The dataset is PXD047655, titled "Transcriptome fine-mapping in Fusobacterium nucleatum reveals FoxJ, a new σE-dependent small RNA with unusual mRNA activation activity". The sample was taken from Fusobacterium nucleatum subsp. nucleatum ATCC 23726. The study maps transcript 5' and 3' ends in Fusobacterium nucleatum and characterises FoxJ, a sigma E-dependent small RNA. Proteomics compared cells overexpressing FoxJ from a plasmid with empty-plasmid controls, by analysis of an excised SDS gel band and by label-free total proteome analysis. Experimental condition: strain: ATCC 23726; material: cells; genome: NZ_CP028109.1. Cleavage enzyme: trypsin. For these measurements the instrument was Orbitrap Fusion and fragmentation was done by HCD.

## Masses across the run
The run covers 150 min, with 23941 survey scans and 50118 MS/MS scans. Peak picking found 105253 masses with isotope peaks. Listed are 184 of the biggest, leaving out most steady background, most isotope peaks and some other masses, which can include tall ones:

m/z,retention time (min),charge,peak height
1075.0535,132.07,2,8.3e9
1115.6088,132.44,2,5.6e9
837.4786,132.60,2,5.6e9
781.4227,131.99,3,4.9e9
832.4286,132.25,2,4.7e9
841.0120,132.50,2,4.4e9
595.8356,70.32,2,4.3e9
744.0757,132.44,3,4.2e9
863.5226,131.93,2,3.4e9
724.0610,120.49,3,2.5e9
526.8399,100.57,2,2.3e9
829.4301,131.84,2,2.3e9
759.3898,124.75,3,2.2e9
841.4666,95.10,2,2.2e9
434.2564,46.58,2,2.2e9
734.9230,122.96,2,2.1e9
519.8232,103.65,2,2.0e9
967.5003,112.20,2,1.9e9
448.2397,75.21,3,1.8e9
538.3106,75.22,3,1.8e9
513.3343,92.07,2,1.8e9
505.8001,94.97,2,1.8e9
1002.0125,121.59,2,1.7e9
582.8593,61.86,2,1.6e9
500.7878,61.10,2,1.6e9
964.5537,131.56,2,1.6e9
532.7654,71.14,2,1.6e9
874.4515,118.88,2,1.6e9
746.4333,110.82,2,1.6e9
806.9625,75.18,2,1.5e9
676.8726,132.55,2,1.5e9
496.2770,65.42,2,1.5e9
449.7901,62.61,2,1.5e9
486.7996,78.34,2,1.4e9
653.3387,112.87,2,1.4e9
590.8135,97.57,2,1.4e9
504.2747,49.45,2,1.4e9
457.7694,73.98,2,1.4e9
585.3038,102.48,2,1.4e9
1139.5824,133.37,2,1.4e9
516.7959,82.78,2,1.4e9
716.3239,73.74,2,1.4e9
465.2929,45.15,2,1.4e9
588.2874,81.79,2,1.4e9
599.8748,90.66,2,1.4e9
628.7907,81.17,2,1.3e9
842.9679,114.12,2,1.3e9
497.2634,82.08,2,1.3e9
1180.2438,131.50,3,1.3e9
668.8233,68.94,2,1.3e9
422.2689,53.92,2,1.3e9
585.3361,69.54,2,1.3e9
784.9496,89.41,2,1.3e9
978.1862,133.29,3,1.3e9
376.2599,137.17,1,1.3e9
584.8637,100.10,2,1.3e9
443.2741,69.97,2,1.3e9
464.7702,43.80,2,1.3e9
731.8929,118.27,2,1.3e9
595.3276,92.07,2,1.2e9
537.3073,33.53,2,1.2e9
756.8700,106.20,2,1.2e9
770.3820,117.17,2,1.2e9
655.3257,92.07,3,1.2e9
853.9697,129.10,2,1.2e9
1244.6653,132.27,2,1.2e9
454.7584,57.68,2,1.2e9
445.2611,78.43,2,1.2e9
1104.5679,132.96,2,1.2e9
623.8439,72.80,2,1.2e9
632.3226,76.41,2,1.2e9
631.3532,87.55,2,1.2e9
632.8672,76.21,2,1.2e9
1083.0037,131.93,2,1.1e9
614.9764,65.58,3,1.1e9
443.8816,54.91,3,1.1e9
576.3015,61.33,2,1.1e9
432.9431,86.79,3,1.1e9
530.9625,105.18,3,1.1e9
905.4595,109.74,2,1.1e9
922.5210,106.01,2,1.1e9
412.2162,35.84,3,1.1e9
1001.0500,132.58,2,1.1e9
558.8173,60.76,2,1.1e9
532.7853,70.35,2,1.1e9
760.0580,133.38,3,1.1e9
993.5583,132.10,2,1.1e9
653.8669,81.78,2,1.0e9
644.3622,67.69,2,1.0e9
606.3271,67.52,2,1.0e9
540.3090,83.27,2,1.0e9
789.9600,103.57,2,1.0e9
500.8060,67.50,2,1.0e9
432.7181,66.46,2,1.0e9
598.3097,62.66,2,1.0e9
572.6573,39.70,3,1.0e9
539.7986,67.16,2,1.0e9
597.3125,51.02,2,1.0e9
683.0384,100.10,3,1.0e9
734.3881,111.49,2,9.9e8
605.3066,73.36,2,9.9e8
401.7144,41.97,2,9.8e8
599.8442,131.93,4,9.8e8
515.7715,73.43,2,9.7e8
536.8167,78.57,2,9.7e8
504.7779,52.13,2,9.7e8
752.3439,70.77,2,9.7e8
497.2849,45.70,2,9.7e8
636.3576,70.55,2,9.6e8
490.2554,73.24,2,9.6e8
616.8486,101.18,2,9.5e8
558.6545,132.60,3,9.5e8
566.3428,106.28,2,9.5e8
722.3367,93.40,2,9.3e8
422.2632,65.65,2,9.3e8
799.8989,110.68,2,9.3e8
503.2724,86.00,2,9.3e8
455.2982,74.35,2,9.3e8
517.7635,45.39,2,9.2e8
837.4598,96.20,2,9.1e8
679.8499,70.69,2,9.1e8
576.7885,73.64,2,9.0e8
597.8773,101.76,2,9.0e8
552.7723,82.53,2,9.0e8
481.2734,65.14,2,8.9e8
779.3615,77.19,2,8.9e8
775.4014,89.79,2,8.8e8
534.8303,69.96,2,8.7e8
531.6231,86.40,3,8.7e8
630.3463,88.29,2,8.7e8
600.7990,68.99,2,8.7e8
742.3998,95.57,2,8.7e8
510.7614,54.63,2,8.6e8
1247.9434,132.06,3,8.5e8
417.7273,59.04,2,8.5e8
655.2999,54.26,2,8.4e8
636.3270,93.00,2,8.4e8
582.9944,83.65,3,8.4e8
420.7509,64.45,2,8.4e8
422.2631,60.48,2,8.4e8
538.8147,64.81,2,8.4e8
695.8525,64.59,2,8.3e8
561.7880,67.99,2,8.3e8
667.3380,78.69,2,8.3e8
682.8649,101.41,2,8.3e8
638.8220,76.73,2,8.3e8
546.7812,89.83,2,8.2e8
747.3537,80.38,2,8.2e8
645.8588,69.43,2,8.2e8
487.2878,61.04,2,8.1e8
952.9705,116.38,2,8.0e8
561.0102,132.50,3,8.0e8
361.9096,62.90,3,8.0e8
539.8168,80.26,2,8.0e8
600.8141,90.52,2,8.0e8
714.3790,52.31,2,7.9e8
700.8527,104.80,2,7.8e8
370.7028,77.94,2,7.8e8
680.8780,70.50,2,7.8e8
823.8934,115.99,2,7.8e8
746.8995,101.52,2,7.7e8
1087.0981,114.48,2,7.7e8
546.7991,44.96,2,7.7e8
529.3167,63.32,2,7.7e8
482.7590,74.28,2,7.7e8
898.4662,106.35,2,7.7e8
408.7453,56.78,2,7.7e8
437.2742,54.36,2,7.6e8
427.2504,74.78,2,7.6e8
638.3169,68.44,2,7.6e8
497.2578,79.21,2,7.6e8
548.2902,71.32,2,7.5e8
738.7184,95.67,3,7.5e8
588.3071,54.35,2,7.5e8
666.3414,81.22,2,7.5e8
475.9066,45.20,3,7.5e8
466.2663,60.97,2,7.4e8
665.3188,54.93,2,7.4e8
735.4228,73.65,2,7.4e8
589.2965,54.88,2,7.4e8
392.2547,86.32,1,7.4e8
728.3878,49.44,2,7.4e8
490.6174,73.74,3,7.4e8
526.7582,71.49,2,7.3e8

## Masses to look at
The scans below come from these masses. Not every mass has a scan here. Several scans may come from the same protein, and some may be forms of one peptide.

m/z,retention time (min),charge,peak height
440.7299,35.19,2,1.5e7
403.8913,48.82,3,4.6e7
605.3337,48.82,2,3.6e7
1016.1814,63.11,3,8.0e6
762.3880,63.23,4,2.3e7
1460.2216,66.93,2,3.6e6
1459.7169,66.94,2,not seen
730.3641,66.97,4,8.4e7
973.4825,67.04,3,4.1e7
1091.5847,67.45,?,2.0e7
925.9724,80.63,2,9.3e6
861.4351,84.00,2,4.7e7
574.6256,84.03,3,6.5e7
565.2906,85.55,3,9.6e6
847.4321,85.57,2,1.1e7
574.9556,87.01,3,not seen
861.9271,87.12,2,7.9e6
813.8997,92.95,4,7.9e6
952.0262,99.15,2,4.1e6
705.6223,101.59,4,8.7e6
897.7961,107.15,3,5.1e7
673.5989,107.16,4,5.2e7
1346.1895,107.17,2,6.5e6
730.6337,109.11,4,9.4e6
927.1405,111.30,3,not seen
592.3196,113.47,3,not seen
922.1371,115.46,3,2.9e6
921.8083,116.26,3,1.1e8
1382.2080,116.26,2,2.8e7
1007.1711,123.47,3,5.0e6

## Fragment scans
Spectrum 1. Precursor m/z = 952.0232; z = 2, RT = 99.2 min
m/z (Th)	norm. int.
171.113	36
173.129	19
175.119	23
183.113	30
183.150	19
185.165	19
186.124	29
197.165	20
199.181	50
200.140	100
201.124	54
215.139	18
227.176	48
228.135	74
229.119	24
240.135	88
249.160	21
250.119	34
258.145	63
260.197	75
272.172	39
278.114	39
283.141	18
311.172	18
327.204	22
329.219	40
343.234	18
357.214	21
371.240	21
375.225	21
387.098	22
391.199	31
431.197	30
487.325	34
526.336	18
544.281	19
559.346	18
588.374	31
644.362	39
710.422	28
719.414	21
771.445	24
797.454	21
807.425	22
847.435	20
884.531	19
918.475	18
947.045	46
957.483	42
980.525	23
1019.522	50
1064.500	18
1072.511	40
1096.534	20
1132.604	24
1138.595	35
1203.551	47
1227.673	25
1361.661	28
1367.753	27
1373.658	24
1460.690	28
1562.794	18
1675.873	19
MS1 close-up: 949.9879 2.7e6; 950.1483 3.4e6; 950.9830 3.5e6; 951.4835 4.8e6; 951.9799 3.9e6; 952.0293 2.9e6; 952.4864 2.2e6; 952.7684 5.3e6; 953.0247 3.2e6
Best hit: KVIGMELITAC(cam)QAIDLK
Est. probability: 99%
Next best: none found
From: Histidine ammonia-lyase 1 (hutH1, Q8RFC2)
Identified fragments: 260.197: y(2) | 357.214: y(3)-18 | 375.225: y(3) | 559.346: y(5) | 771.445: b(7) | 847.435: y(7) | 884.531: b(8) | 918.475: y(8) | 1019.522: y(9) | 1132.604: y(10) | 1227.673: y(11)-18 | 1562.794: y(14) | 1675.873: y(15)
Likely interfering peptide: VTGVYNEGTFNMTGGLLK (2+, m/z 950.98): 201.124: b(2) | 258.145: b(3) | 487.325: y(5) | 588.374: y(6) | 719.414: y(7) | 980.525: y(9) | 1138.595: y(11)

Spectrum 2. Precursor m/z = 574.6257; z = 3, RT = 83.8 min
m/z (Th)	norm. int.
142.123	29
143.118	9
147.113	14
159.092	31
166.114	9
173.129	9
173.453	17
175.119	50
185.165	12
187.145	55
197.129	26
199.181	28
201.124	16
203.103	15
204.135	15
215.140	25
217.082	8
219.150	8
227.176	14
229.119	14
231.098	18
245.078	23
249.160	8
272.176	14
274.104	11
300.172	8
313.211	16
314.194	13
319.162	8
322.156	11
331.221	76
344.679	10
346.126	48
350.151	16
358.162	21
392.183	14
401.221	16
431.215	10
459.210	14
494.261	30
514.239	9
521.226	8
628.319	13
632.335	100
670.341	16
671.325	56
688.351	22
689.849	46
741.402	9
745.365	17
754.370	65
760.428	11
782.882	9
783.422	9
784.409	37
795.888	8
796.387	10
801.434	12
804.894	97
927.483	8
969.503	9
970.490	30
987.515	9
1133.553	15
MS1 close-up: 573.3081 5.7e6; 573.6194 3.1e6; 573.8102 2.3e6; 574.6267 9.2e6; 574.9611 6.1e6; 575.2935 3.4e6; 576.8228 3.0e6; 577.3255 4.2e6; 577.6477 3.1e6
Best hit: ITEDLYWIGANDRR
Est. probability: 99%
Next best: none found
From: Metallo-beta-lactamase domain protein (HMPREF0397_1186, D5RDA1)
Identified fragments: 159.092: imm. W | 166.114: y(2)^2+ | 175.119: y(1) | 187.145: a(2) | 197.129: b(2)-18 | 201.124: internal DL-28 | 203.103: internal TE-28 | 215.140: b(2) | 217.082: internal ED-28 | 229.119: internal DL | 231.098: internal TE | 245.078: internal ED | 272.176: internal WI-28 | 300.172: internal WI | 313.211: y(2)-18 | 314.194: y(2)-17 | 322.156: internal YW-28 | 331.221: y(2) | 344.679: y(6)^2+ | 346.126: internal TED | 350.151: internal YW | 358.162: internal EDL | 392.183: internal DLY | 401.221: y(7)^2+ | 431.215: a(4) | 459.210: b(4) | 494.261: y(8)^2+ | 521.226: internal EDLY | 632.335: y(10)^2+ | 670.341: y(6)-18 | 671.325: y(6)-17 | 688.351: y(6) | 689.849: y(11)^2+ | 745.365: y(12)-18^2+ | 754.370: y(12)^2+ | 783.422: y(7)-18 | 784.409: y(7)-17 | 795.888: y(13)-18^2+ | 796.387: y(13)-17^2+ | 801.434: y(7) | 804.894: y(13)^2+ | 969.503: y(8)-18 | 970.490: y(8)-17 | 987.515: y(8) | 1133.553: y(9)-17

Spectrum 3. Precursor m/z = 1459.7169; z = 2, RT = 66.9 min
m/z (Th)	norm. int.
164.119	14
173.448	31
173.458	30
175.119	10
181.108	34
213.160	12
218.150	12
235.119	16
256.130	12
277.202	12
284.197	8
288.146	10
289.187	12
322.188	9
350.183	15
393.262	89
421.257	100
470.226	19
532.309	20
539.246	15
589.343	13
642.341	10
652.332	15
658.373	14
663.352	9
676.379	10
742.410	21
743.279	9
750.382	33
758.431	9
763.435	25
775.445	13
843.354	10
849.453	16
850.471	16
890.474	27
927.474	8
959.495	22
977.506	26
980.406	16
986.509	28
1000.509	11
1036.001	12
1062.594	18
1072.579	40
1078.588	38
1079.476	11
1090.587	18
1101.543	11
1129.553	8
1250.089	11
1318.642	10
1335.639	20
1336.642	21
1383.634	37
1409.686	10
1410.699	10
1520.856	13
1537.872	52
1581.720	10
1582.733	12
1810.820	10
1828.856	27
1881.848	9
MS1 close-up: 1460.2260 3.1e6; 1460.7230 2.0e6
Best hit: VLAHPASVDSIPTSANQEDHVSMGSVAAK
Est. probability: 99%
Next best: none found
From: Histidine ammonia-lyase 1 (hutH1, Q8RFC2)
Identified fragments: 213.160: b(2) | 218.150: y(2) | 256.130: internal PAS | 284.197: b(3) | 289.187: y(3) | 322.188: internal LAH | 393.262: a(4) | 421.257: b(4) | 470.226: internal PASVD | 532.309: y(6) | 589.343: b(6) | 658.373: b(7)-18 | 663.352: y(7) | 676.379: b(7) | 750.382: y(8) | 775.445: b(8) | 849.453: y(9) | 890.474: b(9) | 959.495: b(10)-18 | 977.506: b(10) | 986.509: y(10) | 1062.594: a(11) | 1072.579: b(11)-18 | 1090.587: b(11) | 1101.543: y(11) | 1828.856: y(18)

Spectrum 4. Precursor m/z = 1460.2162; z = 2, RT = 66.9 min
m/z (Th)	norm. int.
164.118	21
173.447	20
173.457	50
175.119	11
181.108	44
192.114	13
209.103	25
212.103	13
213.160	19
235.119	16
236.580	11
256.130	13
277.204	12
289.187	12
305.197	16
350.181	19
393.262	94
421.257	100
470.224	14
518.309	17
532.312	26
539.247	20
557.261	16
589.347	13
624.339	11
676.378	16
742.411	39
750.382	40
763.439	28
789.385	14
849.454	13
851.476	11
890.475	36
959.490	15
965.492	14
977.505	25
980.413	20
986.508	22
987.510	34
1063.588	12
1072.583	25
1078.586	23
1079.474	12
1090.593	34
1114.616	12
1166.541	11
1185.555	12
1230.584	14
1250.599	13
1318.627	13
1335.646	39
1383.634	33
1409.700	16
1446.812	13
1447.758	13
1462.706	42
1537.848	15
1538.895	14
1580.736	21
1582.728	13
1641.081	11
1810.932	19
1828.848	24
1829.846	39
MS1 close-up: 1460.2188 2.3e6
Best hit: VLAHPASVDSIPTSANQ(deam)EDHVSMGSVAAK
Est. probability: 45%
Next best: VLAHPASVDSIPTSAN(deam)QEDHVSMGSVAAK [30%]; VLAHPASVDSIPTSANQEDHVSMGSVAAK with an M+1 precursor [15%]
From: Histidine ammonia-lyase 1 (hutH1, Q8RFC2)
Identified fragments for the leading candidate: 213.160: b(2) | 256.130: internal PAS | 289.187: y(3) | 393.262: a(4) | 421.257: b(4) | 470.224: internal PASVD | 518.309: b(5) | 532.312: y(6) | 557.261: internal PASVDS | 589.347: b(6) | 676.378: b(7) | 750.382: y(8) | 849.454: y(9) | 890.475: b(9) | 959.490: b(10)-18 | 977.505: b(10) | 986.508: y(10) | 1072.583: b(11)-18 | 1090.593: b(11) | 1185.555: b(23)-18^2+ | 1230.584: y(12) | 1318.627: y(26)^2+ | 1829.846: y(18)

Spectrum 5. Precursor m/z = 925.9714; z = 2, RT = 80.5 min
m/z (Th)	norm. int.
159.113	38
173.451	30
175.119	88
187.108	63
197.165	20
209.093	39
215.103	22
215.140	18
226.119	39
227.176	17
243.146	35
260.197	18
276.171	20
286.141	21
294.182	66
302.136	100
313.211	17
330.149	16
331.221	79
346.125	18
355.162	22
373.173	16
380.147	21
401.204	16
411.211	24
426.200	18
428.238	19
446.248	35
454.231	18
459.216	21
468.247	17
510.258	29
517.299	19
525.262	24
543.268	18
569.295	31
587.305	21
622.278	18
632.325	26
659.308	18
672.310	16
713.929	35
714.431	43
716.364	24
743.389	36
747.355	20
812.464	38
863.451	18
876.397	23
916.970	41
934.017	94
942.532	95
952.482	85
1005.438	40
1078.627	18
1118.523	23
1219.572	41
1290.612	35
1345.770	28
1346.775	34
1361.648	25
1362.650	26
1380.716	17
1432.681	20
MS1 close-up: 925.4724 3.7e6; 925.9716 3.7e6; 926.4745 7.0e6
Best hit: KITEDLYWIGAN(deam)DRR
Est. probability: 85%
Next best: other [15%]
From: Metallo-beta-lactamase domain protein (HMPREF0397_1186, D5RDA1)
Identified fragments: 175.119: y(1) | 313.211: y(2)-18 | 331.221: y(2) | 346.125: internal TED | 428.238: y(3)-18 | 446.248: y(3) | 543.268: y(4)-18 | 569.295: b(5)-18 | 587.305: b(5) | 672.310: y(6)-17 | 863.451: b(7) | 916.970: precursor-18^2+ | 1362.650: y(11)-17

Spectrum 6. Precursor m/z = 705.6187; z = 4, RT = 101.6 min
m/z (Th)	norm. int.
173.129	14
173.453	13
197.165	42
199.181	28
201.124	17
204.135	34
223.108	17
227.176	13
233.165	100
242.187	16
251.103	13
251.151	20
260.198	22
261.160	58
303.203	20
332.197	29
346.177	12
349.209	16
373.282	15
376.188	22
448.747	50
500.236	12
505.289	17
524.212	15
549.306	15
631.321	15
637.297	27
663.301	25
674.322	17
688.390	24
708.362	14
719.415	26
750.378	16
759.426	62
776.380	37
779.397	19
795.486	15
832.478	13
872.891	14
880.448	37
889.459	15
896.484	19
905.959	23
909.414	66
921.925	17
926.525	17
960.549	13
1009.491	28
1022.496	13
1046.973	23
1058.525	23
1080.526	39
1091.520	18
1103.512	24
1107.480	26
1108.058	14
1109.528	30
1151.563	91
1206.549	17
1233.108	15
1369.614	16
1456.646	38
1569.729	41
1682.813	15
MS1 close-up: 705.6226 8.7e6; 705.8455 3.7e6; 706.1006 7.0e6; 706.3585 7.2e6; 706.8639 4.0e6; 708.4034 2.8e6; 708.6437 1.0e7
Best hit: KIISYVSEDRPMYIDIHAAEDLIK
Est. probability: 90%
Next best: none found
From: Histidine ammonia-lyase 1 (hutH1, Q8RFC2)
Identified fragments: 242.187: b(2) | 260.198: y(2) | 373.282: y(3) | 448.747: y(8)^2+ | 505.289: y(9)^2+ | 688.390: y(6) | 759.426: y(7) | 896.484: y(8) | 905.959: b(15)^2+ | 1058.525: y(18)^2+ | 1108.058: y(19)^2+ | 1233.108: y(21)^2+
Likely interfering peptide: VYRPDYDISHTPMFHQMEGLVVGK (4+, m/z 705.60): 204.135: y(2) | 303.203: y(3) | 631.321: b(5) | 909.414: b(7) | 1022.496: b(8) | 1109.528: b(9)

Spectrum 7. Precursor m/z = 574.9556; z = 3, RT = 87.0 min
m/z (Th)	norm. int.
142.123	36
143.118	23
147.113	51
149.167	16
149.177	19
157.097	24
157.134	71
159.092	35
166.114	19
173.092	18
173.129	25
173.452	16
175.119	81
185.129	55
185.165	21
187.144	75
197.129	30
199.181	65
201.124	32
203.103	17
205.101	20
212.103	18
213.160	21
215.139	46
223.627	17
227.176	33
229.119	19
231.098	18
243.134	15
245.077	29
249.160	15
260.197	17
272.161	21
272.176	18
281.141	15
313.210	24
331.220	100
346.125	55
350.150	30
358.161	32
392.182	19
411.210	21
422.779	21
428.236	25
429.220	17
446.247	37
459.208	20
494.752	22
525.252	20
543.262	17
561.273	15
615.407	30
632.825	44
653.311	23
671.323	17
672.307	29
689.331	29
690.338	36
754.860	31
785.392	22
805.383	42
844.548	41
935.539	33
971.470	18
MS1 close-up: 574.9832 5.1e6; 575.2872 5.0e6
Compared with scan 2, this peptide measures about 0.99 Da heavier. The peaks in common include that scan's b(2), b(4), y(1), y(2) and y(2)^2+. Moved by the same mass, divided by the ion's charge: scan 2's y(6) to 689.331, y(8)^2+ to 494.752, y(10)^2+ to 632.825, y(11)^2+ to 690.338, y(12)^2+ to 754.860.
Best hit: ITEDLYWIGAN(deam)DRR
Est. probability: 99%
Next best: none found
From: Metallo-beta-lactamase domain protein (HMPREF0397_1186, D5RDA1)
Identified fragments: 159.092: imm. W | 166.114: y(2)^2+ | 175.119: y(1) | 187.144: a(2) | 197.129: b(2)-18 | 201.124: internal DL-28 | 203.103: internal TE-28 | 215.139: b(2) | 223.627: y(3)^2+ | 229.119: internal DL | 231.098: internal TE | 245.077: internal ED | 281.141: y(4)^2+ | 313.210: y(2)-18 | 331.220: y(2) | 346.125: internal TED | 350.150: internal YW | 358.161: internal EDL | 392.182: internal DLY | 428.236: y(3)-18 | 429.220: y(3)-17 | 446.247: y(3) | 459.208: b(4) | 494.752: y(8)^2+ | 543.262: y(4)-18 | 561.273: y(4) | 632.825: y(10)^2+ | 671.323: y(6)-18 | 672.307: y(6)-17 | 689.331: y(6) | 690.338: y(11)^2+ | 754.860: y(12)^2+ | 785.392: y(7)-17 | 805.383: y(13)^2+ | 971.470: y(8)-17

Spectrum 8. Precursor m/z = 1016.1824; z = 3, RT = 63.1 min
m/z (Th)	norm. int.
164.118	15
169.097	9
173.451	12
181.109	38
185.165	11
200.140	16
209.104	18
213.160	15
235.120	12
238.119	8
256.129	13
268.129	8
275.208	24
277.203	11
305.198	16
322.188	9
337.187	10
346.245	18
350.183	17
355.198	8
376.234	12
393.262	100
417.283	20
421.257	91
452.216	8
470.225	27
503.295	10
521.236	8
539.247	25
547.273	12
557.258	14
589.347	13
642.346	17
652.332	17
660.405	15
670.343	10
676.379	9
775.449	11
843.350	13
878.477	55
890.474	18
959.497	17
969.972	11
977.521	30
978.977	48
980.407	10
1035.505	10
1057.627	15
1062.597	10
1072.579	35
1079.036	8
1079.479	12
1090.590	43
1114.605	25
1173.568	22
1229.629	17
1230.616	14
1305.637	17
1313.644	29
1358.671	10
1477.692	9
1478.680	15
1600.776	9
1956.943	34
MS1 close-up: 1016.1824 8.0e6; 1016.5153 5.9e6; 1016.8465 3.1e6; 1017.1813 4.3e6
Relative to scan 3, this peptide measures about 128.11 Da heavier. Shared peaks include scan 3's b(2), b(4), b(6), b(7), b(8), b(9) and b(11). Moved by the same mass: that scan's y(3) to 417.283 (y(4) here), y(6) to 660.405 (y(7) here), y(8) to 878.477 (y(9) here), y(10) to 1114.605 (y(11) here), y(11) to 1229.629 (y(12) here).
Best hit: VLAHPASVDSIPTSANQEDHVSMGSVAAKK
Est. probability: 99%
Next best: none found
From: Histidine ammonia-lyase 1 (hutH1, Q8RFC2)
Identified fragments: 169.097: internal PA | 181.109: internal AH-28 | 185.165: a(2) | 200.140: internal AK | 209.104: internal AH | 213.160: b(2) | 235.120: internal HP | 238.119: internal PAS-18 | 256.129: internal PAS | 275.208: y(2) | 322.188: internal LAH | 346.245: y(3) | 355.198: internal PASV | 393.262: a(4) | 417.283: y(4) | 421.257: b(4) | 470.225: internal PASVD | 557.258: internal PASVDS | 589.347: b(6) | 660.405: y(7) | 676.379: b(7) | 775.449: b(8) | 878.477: y(9) | 890.474: b(9) | 959.497: b(10)-18 | 969.972: y(19)-18^2+ | 978.977: y(19)^2+ | 1035.505: b(20)^2+ | 1062.597: a(11) | 1072.579: b(11)-18 | 1079.036: y(21)^2+ | 1090.590: b(11) | 1114.605: y(11) | 1229.629: y(12) | 1313.644: y(26)^2+ | 1358.671: y(13) | 1600.776: y(15) | 1956.943: y(19)

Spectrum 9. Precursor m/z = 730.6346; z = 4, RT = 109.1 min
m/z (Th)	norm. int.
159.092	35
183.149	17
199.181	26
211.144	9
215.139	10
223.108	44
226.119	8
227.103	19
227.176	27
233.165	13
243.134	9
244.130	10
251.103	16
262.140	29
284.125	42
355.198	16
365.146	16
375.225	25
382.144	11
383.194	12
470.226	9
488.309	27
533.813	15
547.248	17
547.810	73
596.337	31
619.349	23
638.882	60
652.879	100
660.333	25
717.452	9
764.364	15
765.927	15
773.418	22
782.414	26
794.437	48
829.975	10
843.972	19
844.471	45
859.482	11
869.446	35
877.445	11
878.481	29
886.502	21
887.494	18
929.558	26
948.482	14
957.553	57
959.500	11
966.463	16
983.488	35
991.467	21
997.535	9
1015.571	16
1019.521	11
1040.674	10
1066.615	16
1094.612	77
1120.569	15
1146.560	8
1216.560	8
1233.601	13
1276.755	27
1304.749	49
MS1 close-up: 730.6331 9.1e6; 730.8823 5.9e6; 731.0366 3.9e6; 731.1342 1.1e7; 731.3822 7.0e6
Best hit: RLALFENIHPIPEGVSYNSYMLLDK
Est. probability: 99%
Next best: none found
From: Metallo-beta-lactamase domain protein (HMPREF0397_1186, D5RDA1)
Identified fragments: 183.149: internal PI-28 | 199.181: internal LL-28 | 211.144: internal PI | 223.108: internal SY-28 | 227.103: internal PE | 227.176: internal LL | 244.130: y(2)-18 | 251.103: internal SY | 262.140: y(2) | 284.125: internal PEG | 365.146: internal SYN | 375.225: y(3) | 382.144: internal SYM | 383.194: y(6)-17^2+ | 470.226: internal PEGVS | 488.309: y(4) | 547.810: b(9)^2+ | 596.337: b(10)^2+ | 619.349: y(5) | 652.879: b(11)^2+ | 765.927: b(13)^2+ | 782.414: y(6) | 794.437: b(14)^2+ | 843.972: b(15)^2+ | 844.471: b(7) | 869.446: y(7) | 878.481: b(16)-18^2+ | 887.494: b(16)^2+ | 929.558: a(8) | 957.553: b(8) | 966.463: y(8)-17 | 983.488: y(8) | 1066.615: a(9) | 1094.612: b(9) | 1146.560: y(9) | 1216.560: y(10)-17 | 1276.755: a(11) | 1304.749: b(11)

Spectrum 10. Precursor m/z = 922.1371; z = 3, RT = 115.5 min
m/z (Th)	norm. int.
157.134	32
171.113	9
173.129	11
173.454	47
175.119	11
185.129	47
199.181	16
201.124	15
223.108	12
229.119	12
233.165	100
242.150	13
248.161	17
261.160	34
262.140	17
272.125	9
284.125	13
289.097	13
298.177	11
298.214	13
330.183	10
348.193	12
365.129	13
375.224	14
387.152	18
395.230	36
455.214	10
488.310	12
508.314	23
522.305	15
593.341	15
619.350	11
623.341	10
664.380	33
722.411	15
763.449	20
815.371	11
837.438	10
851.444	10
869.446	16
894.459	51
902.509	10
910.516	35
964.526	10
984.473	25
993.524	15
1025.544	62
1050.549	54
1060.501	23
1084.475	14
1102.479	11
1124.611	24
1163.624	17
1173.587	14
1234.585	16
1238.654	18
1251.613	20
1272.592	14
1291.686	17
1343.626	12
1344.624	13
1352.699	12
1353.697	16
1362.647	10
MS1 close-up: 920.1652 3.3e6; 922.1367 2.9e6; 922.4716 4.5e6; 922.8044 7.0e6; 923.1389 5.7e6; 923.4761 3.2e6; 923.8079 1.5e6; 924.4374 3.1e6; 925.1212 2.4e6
Against scan 9, this peptide measures about 155.12 Da lighter. Recurring here: that scan's y(2), y(3), y(4), y(5) and y(7).
Best hit: LALFENIHPIPEGVSYN(deam)SYMLLDK
Est. probability: 90%
Next best: none found
From: Metallo-beta-lactamase domain protein (HMPREF0397_1186, D5RDA1)
Identified fragments: 157.134: a(2) | 185.129: b(2) | 262.140: y(2) | 298.214: b(3) | 375.224: y(3) | 488.310: y(4) | 619.350: y(5) | 869.446: y(7) | 984.473: y(8)

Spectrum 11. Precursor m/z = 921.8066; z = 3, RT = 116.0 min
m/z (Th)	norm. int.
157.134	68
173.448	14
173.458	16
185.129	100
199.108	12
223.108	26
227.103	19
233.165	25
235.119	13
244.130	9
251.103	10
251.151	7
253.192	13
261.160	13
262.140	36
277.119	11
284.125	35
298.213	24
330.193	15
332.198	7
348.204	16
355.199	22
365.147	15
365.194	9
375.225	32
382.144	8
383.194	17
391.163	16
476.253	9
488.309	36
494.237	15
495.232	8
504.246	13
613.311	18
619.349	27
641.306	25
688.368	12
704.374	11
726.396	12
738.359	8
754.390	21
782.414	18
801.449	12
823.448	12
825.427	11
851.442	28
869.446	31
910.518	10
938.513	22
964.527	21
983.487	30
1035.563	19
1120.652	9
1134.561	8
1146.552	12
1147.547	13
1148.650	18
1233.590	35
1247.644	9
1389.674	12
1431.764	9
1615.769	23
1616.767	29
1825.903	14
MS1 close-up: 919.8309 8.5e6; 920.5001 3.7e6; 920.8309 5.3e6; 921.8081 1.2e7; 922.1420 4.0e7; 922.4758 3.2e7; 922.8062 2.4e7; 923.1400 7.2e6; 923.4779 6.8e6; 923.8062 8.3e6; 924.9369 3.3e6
Relative to scan 10, the neutral mass is about 0.99 Da lighter. The peaks in common include that scan's b(2), b(3), y(2), y(3), y(4), y(5) and y(7). Moved by the same mass: that scan's y(8) to 983.487.
Best hit: LALFENIHPIPEGVSYNSYMLLDK
Est. probability: 99%
Next best: none found
From: Metallo-beta-lactamase domain protein (HMPREF0397_1186, D5RDA1)
Identified fragments: 157.134: a(2) | 185.129: b(2) | 199.108: internal PE-28 | 223.108: internal SY-28 | 227.103: internal PE | 233.165: internal LF-28 | 235.119: internal HP | 244.130: y(2)-18 | 251.103: internal SY | 251.151: internal IH | 261.160: internal LF | 262.140: y(2) | 277.119: internal FE | 284.125: internal PEG | 298.213: b(3) | 332.198: internal ALF | 348.204: internal IHP | 365.147: internal SYN | 365.194: internal NIH | 375.225: y(3) | 382.144: internal SYM | 383.194: y(6)-17^2+ | 391.163: internal FEN | 488.309: y(4) | 494.237: internal ENIH | 495.232: internal SYML | 504.246: internal LFEN | 619.349: y(5) | 688.368: b(6) | 782.414: y(6) | 801.449: b(7) | 851.442: y(7)-18 | 869.446: y(7) | 910.518: a(8) | 938.513: b(8) | 983.487: y(8) | 1035.563: b(9) | 1120.652: a(10) | 1146.552: y(9) | 1147.547: y(9) iso1 | 1148.650: b(10) | 1233.590: y(10) | 1389.674: y(12) | 1431.764: b(13) | 1615.769: y(14) | 1616.767: y(14) iso1 | 1825.903: y(16)

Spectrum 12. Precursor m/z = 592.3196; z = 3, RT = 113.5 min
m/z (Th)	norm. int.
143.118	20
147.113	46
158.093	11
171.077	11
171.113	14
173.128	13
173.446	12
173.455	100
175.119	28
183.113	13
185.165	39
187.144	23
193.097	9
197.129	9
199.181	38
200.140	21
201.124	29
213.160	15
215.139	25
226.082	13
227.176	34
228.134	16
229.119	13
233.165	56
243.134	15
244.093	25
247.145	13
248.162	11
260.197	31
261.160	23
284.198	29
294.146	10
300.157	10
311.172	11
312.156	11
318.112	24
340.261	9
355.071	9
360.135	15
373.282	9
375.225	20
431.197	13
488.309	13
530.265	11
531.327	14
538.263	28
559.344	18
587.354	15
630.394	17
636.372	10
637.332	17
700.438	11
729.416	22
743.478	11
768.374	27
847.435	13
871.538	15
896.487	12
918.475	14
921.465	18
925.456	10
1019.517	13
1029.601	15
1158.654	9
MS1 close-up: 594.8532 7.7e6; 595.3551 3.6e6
Against scan 1, this peptide measures about 128.09 Da lighter. The peaks in common include that scan's y(2), y(3), y(5), y(7), y(8) and y(9).
Best hit: VIGMELITAC(cam)QAIDLK
Est. probability: 99%
Next best: none found
From: Histidine ammonia-lyase 1 (hutH1, Q8RFC2)
Identified fragments: 147.113: y(1) | 185.165: a(2) | 213.160: b(2) | 260.197: y(2) | 375.225: y(3) | 488.309: y(4) | 530.265: b(5) | 559.344: y(5) | 847.435: y(7) | 918.475: y(8) | 1019.517: y(9)

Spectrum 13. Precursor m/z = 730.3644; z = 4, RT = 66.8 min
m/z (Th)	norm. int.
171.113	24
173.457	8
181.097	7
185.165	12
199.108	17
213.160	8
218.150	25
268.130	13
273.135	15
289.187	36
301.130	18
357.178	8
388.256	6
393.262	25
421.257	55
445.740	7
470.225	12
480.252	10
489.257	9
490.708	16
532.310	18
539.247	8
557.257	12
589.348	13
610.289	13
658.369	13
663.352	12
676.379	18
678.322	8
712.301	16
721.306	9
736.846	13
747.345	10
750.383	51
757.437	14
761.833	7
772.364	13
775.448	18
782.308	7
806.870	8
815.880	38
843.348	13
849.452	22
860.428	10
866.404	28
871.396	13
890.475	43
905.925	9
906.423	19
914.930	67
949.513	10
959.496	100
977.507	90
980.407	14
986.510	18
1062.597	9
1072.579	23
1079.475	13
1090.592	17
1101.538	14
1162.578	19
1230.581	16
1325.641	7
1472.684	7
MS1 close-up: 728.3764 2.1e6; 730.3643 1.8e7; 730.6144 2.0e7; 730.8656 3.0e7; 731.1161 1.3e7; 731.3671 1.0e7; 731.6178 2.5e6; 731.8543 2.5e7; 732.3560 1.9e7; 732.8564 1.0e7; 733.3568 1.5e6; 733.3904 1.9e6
Same neutral mass as scan 3, at another charge and at about the same time. The peaks in common include scan 3's y(2), y(3), y(6), y(7), y(8), y(9), y(10) and y(11).
Best hit: VLAHPASVDSIPTSANQEDHVSMGSVAAK
Est. probability: 99%
Next best: none found
From: Histidine ammonia-lyase 1 (hutH1, Q8RFC2)
Identified fragments: 171.113: internal VA | 181.097: internal PT-18 | 185.165: a(2) | 199.108: internal PT | 213.160: b(2) | 218.150: y(2) | 289.187: y(3) | 357.178: internal PTSA | 388.256: y(4) | 393.262: a(4) | 421.257: b(4) | 445.740: b(9)^2+ | 470.225: internal PASVD | 480.252: b(10)-18^2+ | 489.257: b(10)^2+ | 532.310: y(6) | 557.257: internal PASVDS | 589.348: b(6) | 610.289: y(18)^3+ | 658.369: b(7)-18 | 663.352: y(7) | 676.379: b(7) | 736.846: y(14)^2+ | 750.383: y(8) | 757.437: b(8)-18 | 772.364: y(15)^2+ | 775.448: b(8) | 806.870: y(16)-18^2+ | 815.880: y(16)^2+ | 849.452: y(9) | 866.404: y(17)^2+ | 890.475: b(9) | 905.925: y(18)-18^2+ | 906.423: y(18)-17^2+ | 914.930: y(18)^2+ | 949.513: a(10) | 959.496: b(10)-18 | 977.507: b(10) | 986.510: y(10) | 1062.597: a(11) | 1072.579: b(11)-18 | 1090.592: b(11) | 1101.538: y(11) | 1230.581: y(12) | 1472.684: y(14)

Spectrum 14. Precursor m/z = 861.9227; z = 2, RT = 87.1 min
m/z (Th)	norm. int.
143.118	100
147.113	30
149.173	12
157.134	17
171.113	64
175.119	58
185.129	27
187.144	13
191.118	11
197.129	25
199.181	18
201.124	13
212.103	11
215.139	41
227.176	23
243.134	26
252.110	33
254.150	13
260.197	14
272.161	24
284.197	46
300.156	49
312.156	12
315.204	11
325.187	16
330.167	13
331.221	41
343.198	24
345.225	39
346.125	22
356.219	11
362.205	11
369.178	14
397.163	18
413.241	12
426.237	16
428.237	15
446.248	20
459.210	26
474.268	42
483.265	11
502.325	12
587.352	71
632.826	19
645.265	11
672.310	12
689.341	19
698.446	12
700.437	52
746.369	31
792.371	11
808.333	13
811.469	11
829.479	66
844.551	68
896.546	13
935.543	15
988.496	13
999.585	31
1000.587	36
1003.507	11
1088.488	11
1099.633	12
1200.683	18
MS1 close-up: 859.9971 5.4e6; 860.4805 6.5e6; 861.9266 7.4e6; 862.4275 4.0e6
Same neutral mass as scan 7, at another charge and at about the same time. The peaks in common include scan 7's b(2), b(4), y(1), y(2), y(3) and y(10)^2+.
Best hit: ITEDLYWIGAN(deam)DRR
Est. probability: 95%
Next best: none found
From: Metallo-beta-lactamase domain protein (HMPREF0397_1186, D5RDA1)
Identified fragments: 175.119: y(1) | 187.144: a(2) | 197.129: b(2)-18 | 215.139: b(2) | 331.221: y(2) | 428.237: y(3)-18 | 446.248: y(3) | 459.210: b(4) | 632.826: y(10)^2+ | 672.310: y(6)-17 | 988.496: y(8)

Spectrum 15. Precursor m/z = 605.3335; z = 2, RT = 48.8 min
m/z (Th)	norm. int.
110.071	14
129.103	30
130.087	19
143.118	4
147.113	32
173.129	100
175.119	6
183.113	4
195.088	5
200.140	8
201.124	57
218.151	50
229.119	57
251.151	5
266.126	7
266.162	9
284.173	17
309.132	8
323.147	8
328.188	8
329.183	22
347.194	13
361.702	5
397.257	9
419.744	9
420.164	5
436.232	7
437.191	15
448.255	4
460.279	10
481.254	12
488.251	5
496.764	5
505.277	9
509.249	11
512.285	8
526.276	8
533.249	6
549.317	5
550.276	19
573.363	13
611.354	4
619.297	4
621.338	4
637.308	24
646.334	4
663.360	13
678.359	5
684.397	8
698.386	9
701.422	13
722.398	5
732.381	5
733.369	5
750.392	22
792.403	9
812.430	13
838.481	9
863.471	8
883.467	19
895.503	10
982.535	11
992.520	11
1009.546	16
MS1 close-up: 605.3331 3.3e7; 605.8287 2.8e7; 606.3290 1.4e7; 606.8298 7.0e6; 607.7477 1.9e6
Best hit: SINGHQLIEAK
Est. probability: 99%
Next best: none found
From: Metallo-beta-lactamase domain protein (HMPREF0397_1186, D5RDA1)
Identified fragments: 110.071: imm. H | 129.103: y(1)-18 | 130.087: y(1)-17 | 147.113: y(1) | 173.129: a(2) | 183.113: b(2)-18 | 195.088: internal GH | 200.140: y(2)-18 | 201.124: b(2) | 218.151: y(2) | 266.126: internal HQ | 309.132: internal NGH | 323.147: internal GHQ | 329.183: y(3)-18 | 347.194: y(3) | 419.744: y(7)^2+ | 436.232: internal GHQL | 437.191: internal NGHQ | 448.255: y(8)^2+ | 460.279: y(4) | 481.254: a(5) | 488.251: b(9)-17^2+ | 496.764: b(9)^2+ | 505.277: y(9)^2+ | 509.249: b(5) | 573.363: y(5) | 619.297: b(6)-18 | 637.308: b(6) | 684.397: y(6)-17 | 701.422: y(6) | 722.398: a(7) | 732.381: b(7)-18 | 733.369: b(7)-17 | 750.392: b(7) | 838.481: y(7) | 863.471: b(8) | 895.503: y(8) | 992.520: b(9) | 1009.546: y(9)
Likely interfering peptide: VEVANSVDLHK (2+, m/z 605.83): 229.119: b(2) | 284.173: y(2) | 328.188: b(3) | 397.257: y(3) | 512.285: y(4) | 611.354: y(5) | 698.386: y(6) | 812.430: y(7) | 883.467: y(8) | 982.535: y(9)

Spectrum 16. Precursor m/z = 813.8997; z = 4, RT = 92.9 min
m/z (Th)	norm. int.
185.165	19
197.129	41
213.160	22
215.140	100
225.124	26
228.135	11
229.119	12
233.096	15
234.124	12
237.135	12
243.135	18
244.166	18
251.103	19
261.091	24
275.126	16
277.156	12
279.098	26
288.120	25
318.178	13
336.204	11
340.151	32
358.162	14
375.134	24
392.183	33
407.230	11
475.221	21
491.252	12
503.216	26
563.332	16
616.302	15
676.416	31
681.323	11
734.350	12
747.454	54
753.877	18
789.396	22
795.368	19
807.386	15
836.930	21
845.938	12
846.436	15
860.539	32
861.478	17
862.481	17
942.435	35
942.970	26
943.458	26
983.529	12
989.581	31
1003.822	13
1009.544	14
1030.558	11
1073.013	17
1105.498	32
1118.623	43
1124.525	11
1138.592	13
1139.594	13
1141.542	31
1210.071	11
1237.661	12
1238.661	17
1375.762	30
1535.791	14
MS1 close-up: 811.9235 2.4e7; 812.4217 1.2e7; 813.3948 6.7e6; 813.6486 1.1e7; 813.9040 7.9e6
Best hit: ELDYLVVHHMEPDHC(cam)GSIEELALRYPK with an M+2 precursor
Est. probability: 99%
Next best: none found
From: Metallo-beta-lactamase domain protein (HMPREF0397_1186, D5RDA1)
Identified fragments: 185.165: internal LV-28 | 213.160: internal LV | 215.140: a(2) | 225.124: b(2)-18 | 229.119: internal LD | 233.096: internal ME-28 | 237.135: internal VH | 243.135: b(2) | 244.166: y(2) | 251.103: internal DY-28 | 261.091: internal ME | 275.126: internal HH | 277.156: internal YL | 279.098: internal DY | 336.204: internal VVH | 340.151: b(3)-18 | 358.162: b(3) | 392.183: internal LDY | 407.230: y(3) | 491.252: internal DYLV | 503.216: b(4)-18 | 563.332: y(4) | 616.302: b(5)-18 | 676.416: y(5) | 747.454: y(6) | 836.930: y(14)^2+ | 860.539: y(7) | 942.970: y(16)^2+ | 989.581: y(8) | 1073.013: y(18)^2+ | 1118.623: y(9) | 1141.542: y(19)^2+ | 1210.071: y(20)^2+ | 1375.762: y(12) | 1535.791: y(13)

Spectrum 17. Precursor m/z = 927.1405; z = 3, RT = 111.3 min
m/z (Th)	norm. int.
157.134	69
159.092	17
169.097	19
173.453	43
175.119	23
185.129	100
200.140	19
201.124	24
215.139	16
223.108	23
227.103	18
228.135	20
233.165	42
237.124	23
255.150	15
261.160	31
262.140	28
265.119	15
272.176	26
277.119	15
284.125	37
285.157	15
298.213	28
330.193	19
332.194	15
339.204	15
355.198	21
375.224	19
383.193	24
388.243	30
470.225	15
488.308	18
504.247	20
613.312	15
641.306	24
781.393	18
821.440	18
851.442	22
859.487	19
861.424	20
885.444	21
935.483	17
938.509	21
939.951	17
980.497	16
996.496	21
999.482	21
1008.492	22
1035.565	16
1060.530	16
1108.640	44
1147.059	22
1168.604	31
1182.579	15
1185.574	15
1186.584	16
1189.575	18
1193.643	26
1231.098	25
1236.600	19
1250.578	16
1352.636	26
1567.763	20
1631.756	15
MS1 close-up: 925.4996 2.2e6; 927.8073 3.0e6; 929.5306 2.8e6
Compared with scan 11, the neutral mass is about 16.00 Da heavier. The peaks in common include scan 11's b(2), b(3), b(8), b(9), y(2), y(3) and y(4). Shifted by that mass: that scan's y(7) to 885.444, y(8) to 999.482, y(14) to 1631.756.
Best hit: LALFENIHPIPEGVSYNSYM(ox)LLDK
Est. probability: 90%
Next best: none found
From: Metallo-beta-lactamase domain protein (HMPREF0397_1186, D5RDA1)
Identified fragments: 157.134: a(2) | 185.129: b(2) | 262.140: y(2) | 284.125: internal PEG | 298.213: b(3) | 332.194: internal ALF | 375.224: y(3) | 383.193: internal PEGV | 470.225: internal PEGVS | 488.308: y(4) | 504.247: internal LFEN | 821.440: y(7)-64 | 885.444: y(7) | 935.483: y(8)-64 | 938.509: b(8) | 999.482: y(8) | 1035.565: b(9) | 1185.574: y(10)-64 | 1186.584: y(10)-64 iso1 | 1567.763: y(14)-64 | 1631.756: y(14)

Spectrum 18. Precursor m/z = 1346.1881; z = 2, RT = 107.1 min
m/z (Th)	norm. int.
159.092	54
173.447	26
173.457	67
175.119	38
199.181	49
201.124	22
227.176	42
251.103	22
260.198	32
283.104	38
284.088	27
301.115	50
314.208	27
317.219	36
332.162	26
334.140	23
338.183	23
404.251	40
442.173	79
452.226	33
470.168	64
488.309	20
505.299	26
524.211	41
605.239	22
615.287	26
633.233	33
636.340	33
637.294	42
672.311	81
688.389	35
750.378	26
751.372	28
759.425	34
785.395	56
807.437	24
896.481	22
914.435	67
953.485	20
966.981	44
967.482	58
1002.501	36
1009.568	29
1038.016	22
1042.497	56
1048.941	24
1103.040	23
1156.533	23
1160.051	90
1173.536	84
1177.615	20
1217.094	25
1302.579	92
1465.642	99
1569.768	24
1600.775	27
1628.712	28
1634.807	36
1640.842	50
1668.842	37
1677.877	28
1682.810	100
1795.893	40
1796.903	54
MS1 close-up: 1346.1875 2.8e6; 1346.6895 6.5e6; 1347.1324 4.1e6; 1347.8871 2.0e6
Against scan 6, the neutral mass is about 128.08 Da lighter. Shared peaks include scan 6's y(2), y(6), y(7) and y(8).
Best hit: IISYVSEDRPMYIDIHAAEDLIK
Est. probability: 90%
Next best: none found
From: Histidine ammonia-lyase 1 (hutH1, Q8RFC2)
Identified fragments: 199.181: a(2) | 227.176: b(2) | 260.198: y(2) | 314.208: b(3) | 488.309: y(4) | 688.389: y(6) | 759.425: y(7) | 896.481: y(8) | 966.981: b(16)^2+ | 967.482: b(16)^2+ iso1 | 1002.501: b(17)^2+ | 1009.568: y(9) | 1038.016: b(18)^2+ | 1160.051: b(20)^2+ | 1682.810: b(14) | 1795.893: b(15) | 1796.903: b(15) iso1

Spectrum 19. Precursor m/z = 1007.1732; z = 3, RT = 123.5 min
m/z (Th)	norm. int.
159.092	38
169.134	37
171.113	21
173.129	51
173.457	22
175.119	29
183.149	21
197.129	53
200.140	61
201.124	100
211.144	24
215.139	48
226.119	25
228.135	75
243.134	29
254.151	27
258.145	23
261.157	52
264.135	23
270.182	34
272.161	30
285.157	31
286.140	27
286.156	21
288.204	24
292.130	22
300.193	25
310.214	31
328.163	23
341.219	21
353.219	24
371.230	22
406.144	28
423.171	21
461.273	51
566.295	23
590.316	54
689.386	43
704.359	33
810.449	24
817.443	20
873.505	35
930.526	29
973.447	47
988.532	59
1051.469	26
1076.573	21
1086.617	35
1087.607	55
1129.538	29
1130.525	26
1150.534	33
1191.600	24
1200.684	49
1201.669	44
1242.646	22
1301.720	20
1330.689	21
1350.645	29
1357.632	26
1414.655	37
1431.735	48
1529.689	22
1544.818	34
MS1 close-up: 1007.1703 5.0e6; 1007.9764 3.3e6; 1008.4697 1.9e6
Best hit: VGLTSSTNNVNLDEM(ox)DILVDALVESLNK
Est. probability: 90%
Next best: none found
From: a variant or close relative of Metallo-beta-lactamase domain protein (HMPREF0397_1186, D5RDA1)
Identified fragments: 254.151: internal GLT-18 | 261.157: y(2) | 270.182: b(3) | 272.161: internal GLT | 286.140: internal VDA | 328.163: internal NNV | 353.219: b(4)-18 | 371.230: b(4) | 461.273: y(4) | 590.316: y(5) | 689.386: y(6) | 873.505: y(8) | 988.532: y(9) | 1087.607: y(10) | 1200.684: y(11)
Likely interfering peptide: QYMLESIVETDDALMEK (2+, m/z 1007.97): 292.130: b(2) | 423.171: b(3) | 1051.469: y(9) | 1150.534: y(10) | 1350.645: y(12)

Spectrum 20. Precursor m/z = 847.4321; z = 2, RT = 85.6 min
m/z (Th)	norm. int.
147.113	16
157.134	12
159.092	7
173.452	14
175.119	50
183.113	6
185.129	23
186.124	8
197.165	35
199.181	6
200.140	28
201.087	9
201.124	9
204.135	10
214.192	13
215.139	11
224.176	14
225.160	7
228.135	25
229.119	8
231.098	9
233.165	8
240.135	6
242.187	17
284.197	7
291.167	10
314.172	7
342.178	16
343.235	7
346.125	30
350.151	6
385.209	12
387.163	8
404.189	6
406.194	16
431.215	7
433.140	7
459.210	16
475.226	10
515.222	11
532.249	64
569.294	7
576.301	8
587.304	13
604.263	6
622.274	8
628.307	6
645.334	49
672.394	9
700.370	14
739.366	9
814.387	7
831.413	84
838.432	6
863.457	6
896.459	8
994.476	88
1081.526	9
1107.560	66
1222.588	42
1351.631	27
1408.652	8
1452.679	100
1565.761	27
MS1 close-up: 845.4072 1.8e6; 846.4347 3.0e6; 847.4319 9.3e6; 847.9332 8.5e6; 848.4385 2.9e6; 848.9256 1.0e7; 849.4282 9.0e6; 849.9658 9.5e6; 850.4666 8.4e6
Compared with scan 5, the neutral mass is about 157.08 Da lighter. Recurring here: that scan's b(5), b(7) and y(1).
Best hit: KITEDLYWIGANDR
Est. probability: 99%
Next best: none found
From: Metallo-beta-lactamase domain protein (HMPREF0397_1186, D5RDA1)
Identified fragments: 159.092: imm. W | 175.119: y(1) | 201.124: internal DL-28 | 214.192: a(2) | 215.139: internal IT | 224.176: b(2)-18 | 225.160: b(2)-17 | 229.119: internal DL | 231.098: internal TE | 242.187: b(2) | 343.235: b(3) | 346.125: internal TED | 350.151: internal YW | 387.163: y(3)-17 | 404.189: y(3) | 459.210: internal ITED | 475.226: y(4) | 515.222: y(5)-17 | 532.249: y(5) | 569.294: b(5)-18 | 587.304: b(5) | 628.307: y(6)-17 | 645.334: y(6) | 814.387: y(7)-17 | 831.413: y(7) | 838.432: precursor-18^2+ | 863.457: b(7) | 994.476: y(8) | 1107.560: y(9) | 1222.588: y(10) | 1351.631: y(11) | 1452.679: y(12) | 1565.761: y(13)

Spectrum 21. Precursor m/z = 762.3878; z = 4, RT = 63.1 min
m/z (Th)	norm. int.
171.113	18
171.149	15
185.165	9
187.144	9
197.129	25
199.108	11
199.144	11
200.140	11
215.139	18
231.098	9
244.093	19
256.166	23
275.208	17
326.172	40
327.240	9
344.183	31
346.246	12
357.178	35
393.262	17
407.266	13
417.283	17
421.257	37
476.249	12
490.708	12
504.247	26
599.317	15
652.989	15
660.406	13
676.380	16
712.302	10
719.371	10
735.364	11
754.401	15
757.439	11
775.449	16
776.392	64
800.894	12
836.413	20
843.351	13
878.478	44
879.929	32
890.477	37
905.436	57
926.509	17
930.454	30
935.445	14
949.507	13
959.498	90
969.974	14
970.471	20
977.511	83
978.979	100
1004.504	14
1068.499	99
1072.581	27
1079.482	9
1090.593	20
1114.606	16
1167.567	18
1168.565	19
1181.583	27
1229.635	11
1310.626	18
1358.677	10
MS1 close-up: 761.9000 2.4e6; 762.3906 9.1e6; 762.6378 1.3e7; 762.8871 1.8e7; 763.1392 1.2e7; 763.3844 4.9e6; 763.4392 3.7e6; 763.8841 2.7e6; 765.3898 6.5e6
The same neutral mass as scan 8, at another charge and at about the same time. The peaks in common include that scan's y(3), y(4), y(7), y(9), y(11), y(12), y(13) and y(19)^2+.
Best hit: VLAHPASVDSIPTSANQEDHVSMGSVAAKK
Est. probability: 99%
Next best: none found
From: Histidine ammonia-lyase 1 (hutH1, Q8RFC2)
Identified fragments: 171.113: internal VA | 185.165: a(2) | 199.108: internal PT | 200.140: internal AK | 275.208: y(2) | 346.246: y(3) | 357.178: internal PTSA | 393.262: a(4) | 417.283: y(4) | 421.257: b(4) | 652.989: y(19)^3+ | 660.406: y(7) | 676.380: b(7) | 735.364: y(14)-17^2+ | 757.439: b(8)-18 | 775.449: b(8) | 800.894: y(15)^2+ | 836.413: y(16)^2+ | 878.478: y(9) | 879.929: y(17)^2+ | 890.477: b(9) | 930.454: y(18)^2+ | 949.507: a(10) | 959.498: b(10)-18 | 969.974: y(19)-18^2+ | 970.471: y(19)-17^2+ | 977.511: b(10) | 978.979: y(19)^2+ | 1072.581: b(11)-18 | 1090.593: b(11) | 1114.606: y(11) | 1229.635: y(12) | 1358.677: y(13)
Likely interfering peptide: ITEIYEGTSEVQR (2+, m/z 762.88): 215.139: b(2) | 344.183: b(3) | 719.371: y(6) | 776.392: y(7) | 905.436: y(8) | 1068.499: y(9) | 1181.583: y(10) | 1310.626: y(11)

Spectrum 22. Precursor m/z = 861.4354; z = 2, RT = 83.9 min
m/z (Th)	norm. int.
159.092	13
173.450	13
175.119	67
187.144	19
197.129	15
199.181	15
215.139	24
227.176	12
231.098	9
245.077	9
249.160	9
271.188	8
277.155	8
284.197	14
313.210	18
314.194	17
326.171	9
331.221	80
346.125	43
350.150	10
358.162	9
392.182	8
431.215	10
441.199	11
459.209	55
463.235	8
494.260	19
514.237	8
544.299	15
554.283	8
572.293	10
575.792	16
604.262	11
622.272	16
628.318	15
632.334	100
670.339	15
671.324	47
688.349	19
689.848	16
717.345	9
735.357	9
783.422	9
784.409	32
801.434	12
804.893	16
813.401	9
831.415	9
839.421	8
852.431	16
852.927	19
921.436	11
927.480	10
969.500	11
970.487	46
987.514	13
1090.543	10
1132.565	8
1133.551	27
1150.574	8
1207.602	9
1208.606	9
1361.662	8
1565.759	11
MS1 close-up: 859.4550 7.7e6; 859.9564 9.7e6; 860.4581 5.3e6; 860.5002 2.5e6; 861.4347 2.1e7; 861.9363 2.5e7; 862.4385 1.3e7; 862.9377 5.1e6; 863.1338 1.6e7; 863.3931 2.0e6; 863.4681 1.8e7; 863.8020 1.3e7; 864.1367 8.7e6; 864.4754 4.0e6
The same neutral mass as scan 2, in a different charge state and at about the same time. Shared peaks include scan 2's y(2), y(6), y(7), y(8), y(8)^2+, y(10)^2+, y(11)^2+ and y(13)^2+.
Best hit: ITEDLYWIGANDRR
Est. probability: 99%
Next best: none found
From: Metallo-beta-lactamase domain protein (HMPREF0397_1186, D5RDA1)
Identified fragments: 159.092: imm. W | 175.119: y(1) | 187.144: a(2) | 197.129: b(2)-18 | 215.139: b(2) | 231.098: internal TE | 245.077: internal ED | 249.160: internal LY-28 | 277.155: internal LY | 313.210: y(2)-18 | 314.194: y(2)-17 | 326.171: b(3)-18 | 331.221: y(2) | 346.125: internal TED | 350.150: internal YW | 358.162: internal EDL | 392.182: internal DLY | 431.215: a(4) | 441.199: b(4)-18 | 459.209: b(4) | 463.235: internal LYW | 494.260: y(8)^2+ | 544.299: a(5) | 554.283: b(5)-18 | 572.293: b(5) | 575.792: y(9)^2+ | 632.334: y(10)^2+ | 670.339: y(6)-18 | 671.324: y(6)-17 | 688.349: y(6) | 689.848: y(11)^2+ | 717.345: b(6)-18 | 735.357: b(6) | 783.422: y(7)-18 | 784.409: y(7)-17 | 801.434: y(7) | 804.893: y(13)^2+ | 852.431: precursor-18^2+ | 852.927: precursor-17^2+ | 921.436: b(7) | 969.500: y(8)-18 | 970.487: y(8)-17 | 987.514: y(8) | 1132.565: y(9)-18 | 1133.551: y(9)-17 | 1150.574: y(9) | 1361.662: y(11)-17

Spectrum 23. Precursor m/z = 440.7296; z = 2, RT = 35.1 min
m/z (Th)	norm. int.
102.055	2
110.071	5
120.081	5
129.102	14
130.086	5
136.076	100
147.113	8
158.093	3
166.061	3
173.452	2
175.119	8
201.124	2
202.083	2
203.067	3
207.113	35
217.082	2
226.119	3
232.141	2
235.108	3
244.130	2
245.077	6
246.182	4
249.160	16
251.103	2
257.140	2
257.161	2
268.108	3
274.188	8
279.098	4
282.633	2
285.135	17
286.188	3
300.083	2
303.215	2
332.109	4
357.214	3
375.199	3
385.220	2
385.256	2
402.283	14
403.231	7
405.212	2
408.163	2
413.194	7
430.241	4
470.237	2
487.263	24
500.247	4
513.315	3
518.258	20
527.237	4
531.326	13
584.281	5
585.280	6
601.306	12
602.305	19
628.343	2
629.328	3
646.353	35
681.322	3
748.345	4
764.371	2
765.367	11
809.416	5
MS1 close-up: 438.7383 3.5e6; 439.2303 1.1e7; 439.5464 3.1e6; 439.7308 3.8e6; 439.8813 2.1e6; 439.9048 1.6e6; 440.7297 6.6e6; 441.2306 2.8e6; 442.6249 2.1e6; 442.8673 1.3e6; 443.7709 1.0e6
Best hit: AYDEVRK
Est. probability: 99%
Next best: none found
From: Histidine ammonia-lyase 1 (hutH1, Q8RFC2)
Identified fragments: 102.055: imm. E | 129.102: y(1)-18 | 130.086: y(1)-17 | 136.076: imm. Y | 147.113: y(1) | 207.113: a(2) | 217.082: internal DE-28 | 235.108: b(2) | 245.077: internal DE | 251.103: internal YD-28 | 257.161: y(4)-18^2+ | 279.098: internal YD | 286.188: y(2)-17 | 303.215: y(2) | 385.220: internal EVR | 385.256: y(3)-17 | 402.283: y(3) | 405.212: y(6)^2+ | 500.247: internal DEVR | 513.315: y(4)-18 | 531.326: y(4) | 628.343: y(5)-18 | 629.328: y(5)-17 | 646.353: y(5) | 809.416: y(6)

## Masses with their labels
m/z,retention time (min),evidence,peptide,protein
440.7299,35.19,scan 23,AYDEVRK,hutH1
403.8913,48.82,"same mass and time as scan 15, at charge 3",SINGHQLIEAK,Metallo-beta-lactamase domain protein (D5RDA1)
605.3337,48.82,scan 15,SINGHQLIEAK,Metallo-beta-lactamase domain protein (D5RDA1)
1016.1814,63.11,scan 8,VLAHPASVDSIPTSANQEDHVSMGSVAAKK,hutH1
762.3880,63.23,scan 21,VLAHPASVDSIPTSANQEDHVSMGSVAAKK,hutH1
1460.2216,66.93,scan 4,VLAHPASVDSIPTSANQ(deam)EDHVSMGSVAAK (uncertain),hutH1
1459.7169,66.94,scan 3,VLAHPASVDSIPTSANQEDHVSMGSVAAK,hutH1
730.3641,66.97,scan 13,VLAHPASVDSIPTSANQEDHVSMGSVAAK,hutH1
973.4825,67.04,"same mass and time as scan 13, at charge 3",VLAHPASVDSIPTSANQEDHVSMGSVAAK,hutH1
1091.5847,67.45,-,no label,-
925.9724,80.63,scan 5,KITEDLYWIGAN(deam)DRR,Metallo-beta-lactamase domain protein (D5RDA1)
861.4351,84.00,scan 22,ITEDLYWIGANDRR,Metallo-beta-lactamase domain protein (D5RDA1)
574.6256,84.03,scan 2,ITEDLYWIGANDRR,Metallo-beta-lactamase domain protein (D5RDA1)
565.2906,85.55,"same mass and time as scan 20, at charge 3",KITEDLYWIGANDR,Metallo-beta-lactamase domain protein (D5RDA1)
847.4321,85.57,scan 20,KITEDLYWIGANDR,Metallo-beta-lactamase domain protein (D5RDA1)
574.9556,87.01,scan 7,ITEDLYWIGAN(deam)DRR,Metallo-beta-lactamase domain protein (D5RDA1)
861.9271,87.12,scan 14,ITEDLYWIGAN(deam)DRR,Metallo-beta-lactamase domain protein (D5RDA1)
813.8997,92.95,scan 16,ELDYLVVHHMEPDHC(cam)GSIEELALRYPK with an M+2 precursor,Metallo-beta-lactamase domain protein (D5RDA1)
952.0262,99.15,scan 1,KVIGMELITAC(cam)QAIDLK,hutH1
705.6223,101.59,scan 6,KIISYVSEDRPMYIDIHAAEDLIK,hutH1
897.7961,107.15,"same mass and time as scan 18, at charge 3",IISYVSEDRPMYIDIHAAEDLIK,hutH1
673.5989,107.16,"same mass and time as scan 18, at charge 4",IISYVSEDRPMYIDIHAAEDLIK,hutH1
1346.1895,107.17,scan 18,IISYVSEDRPMYIDIHAAEDLIK,hutH1
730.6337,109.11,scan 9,RLALFENIHPIPEGVSYNSYMLLDK,Metallo-beta-lactamase domain protein (D5RDA1)
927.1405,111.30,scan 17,LALFENIHPIPEGVSYNSYM(ox)LLDK,Metallo-beta-lactamase domain protein (D5RDA1)
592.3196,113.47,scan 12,VIGMELITAC(cam)QAIDLK,hutH1
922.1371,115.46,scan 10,LALFENIHPIPEGVSYN(deam)SYMLLDK,Metallo-beta-lactamase domain protein (D5RDA1)
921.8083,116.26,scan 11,LALFENIHPIPEGVSYNSYMLLDK,Metallo-beta-lactamase domain protein (D5RDA1)
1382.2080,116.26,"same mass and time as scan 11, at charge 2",LALFENIHPIPEGVSYNSYMLLDK,Metallo-beta-lactamase domain protein (D5RDA1)
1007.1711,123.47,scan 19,VGLTSSTNNVNLDEM(ox)DILVDALVESLNK,a variant or close relative of Metallo-beta-lactamase domain protein (D5RDA1)

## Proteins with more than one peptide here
- Scans 1, 3, 4, 6, 8, 12, 13, 18, 21 and 23: 7 peptides of Histidine ammonia-lyase 1 (hutH1, Q8RFC2). These scans cover residues 402-431, 441-457 and 470-499 of its 516 residues.
- Scans 2, 5, 7, 9, 10, 11, 14, 15, 16, 17, 19, 20 and 22: 8 peptides of Metallo-beta-lactamase domain protein (HMPREF0397_1186, D5RDA1) or of its close relatives.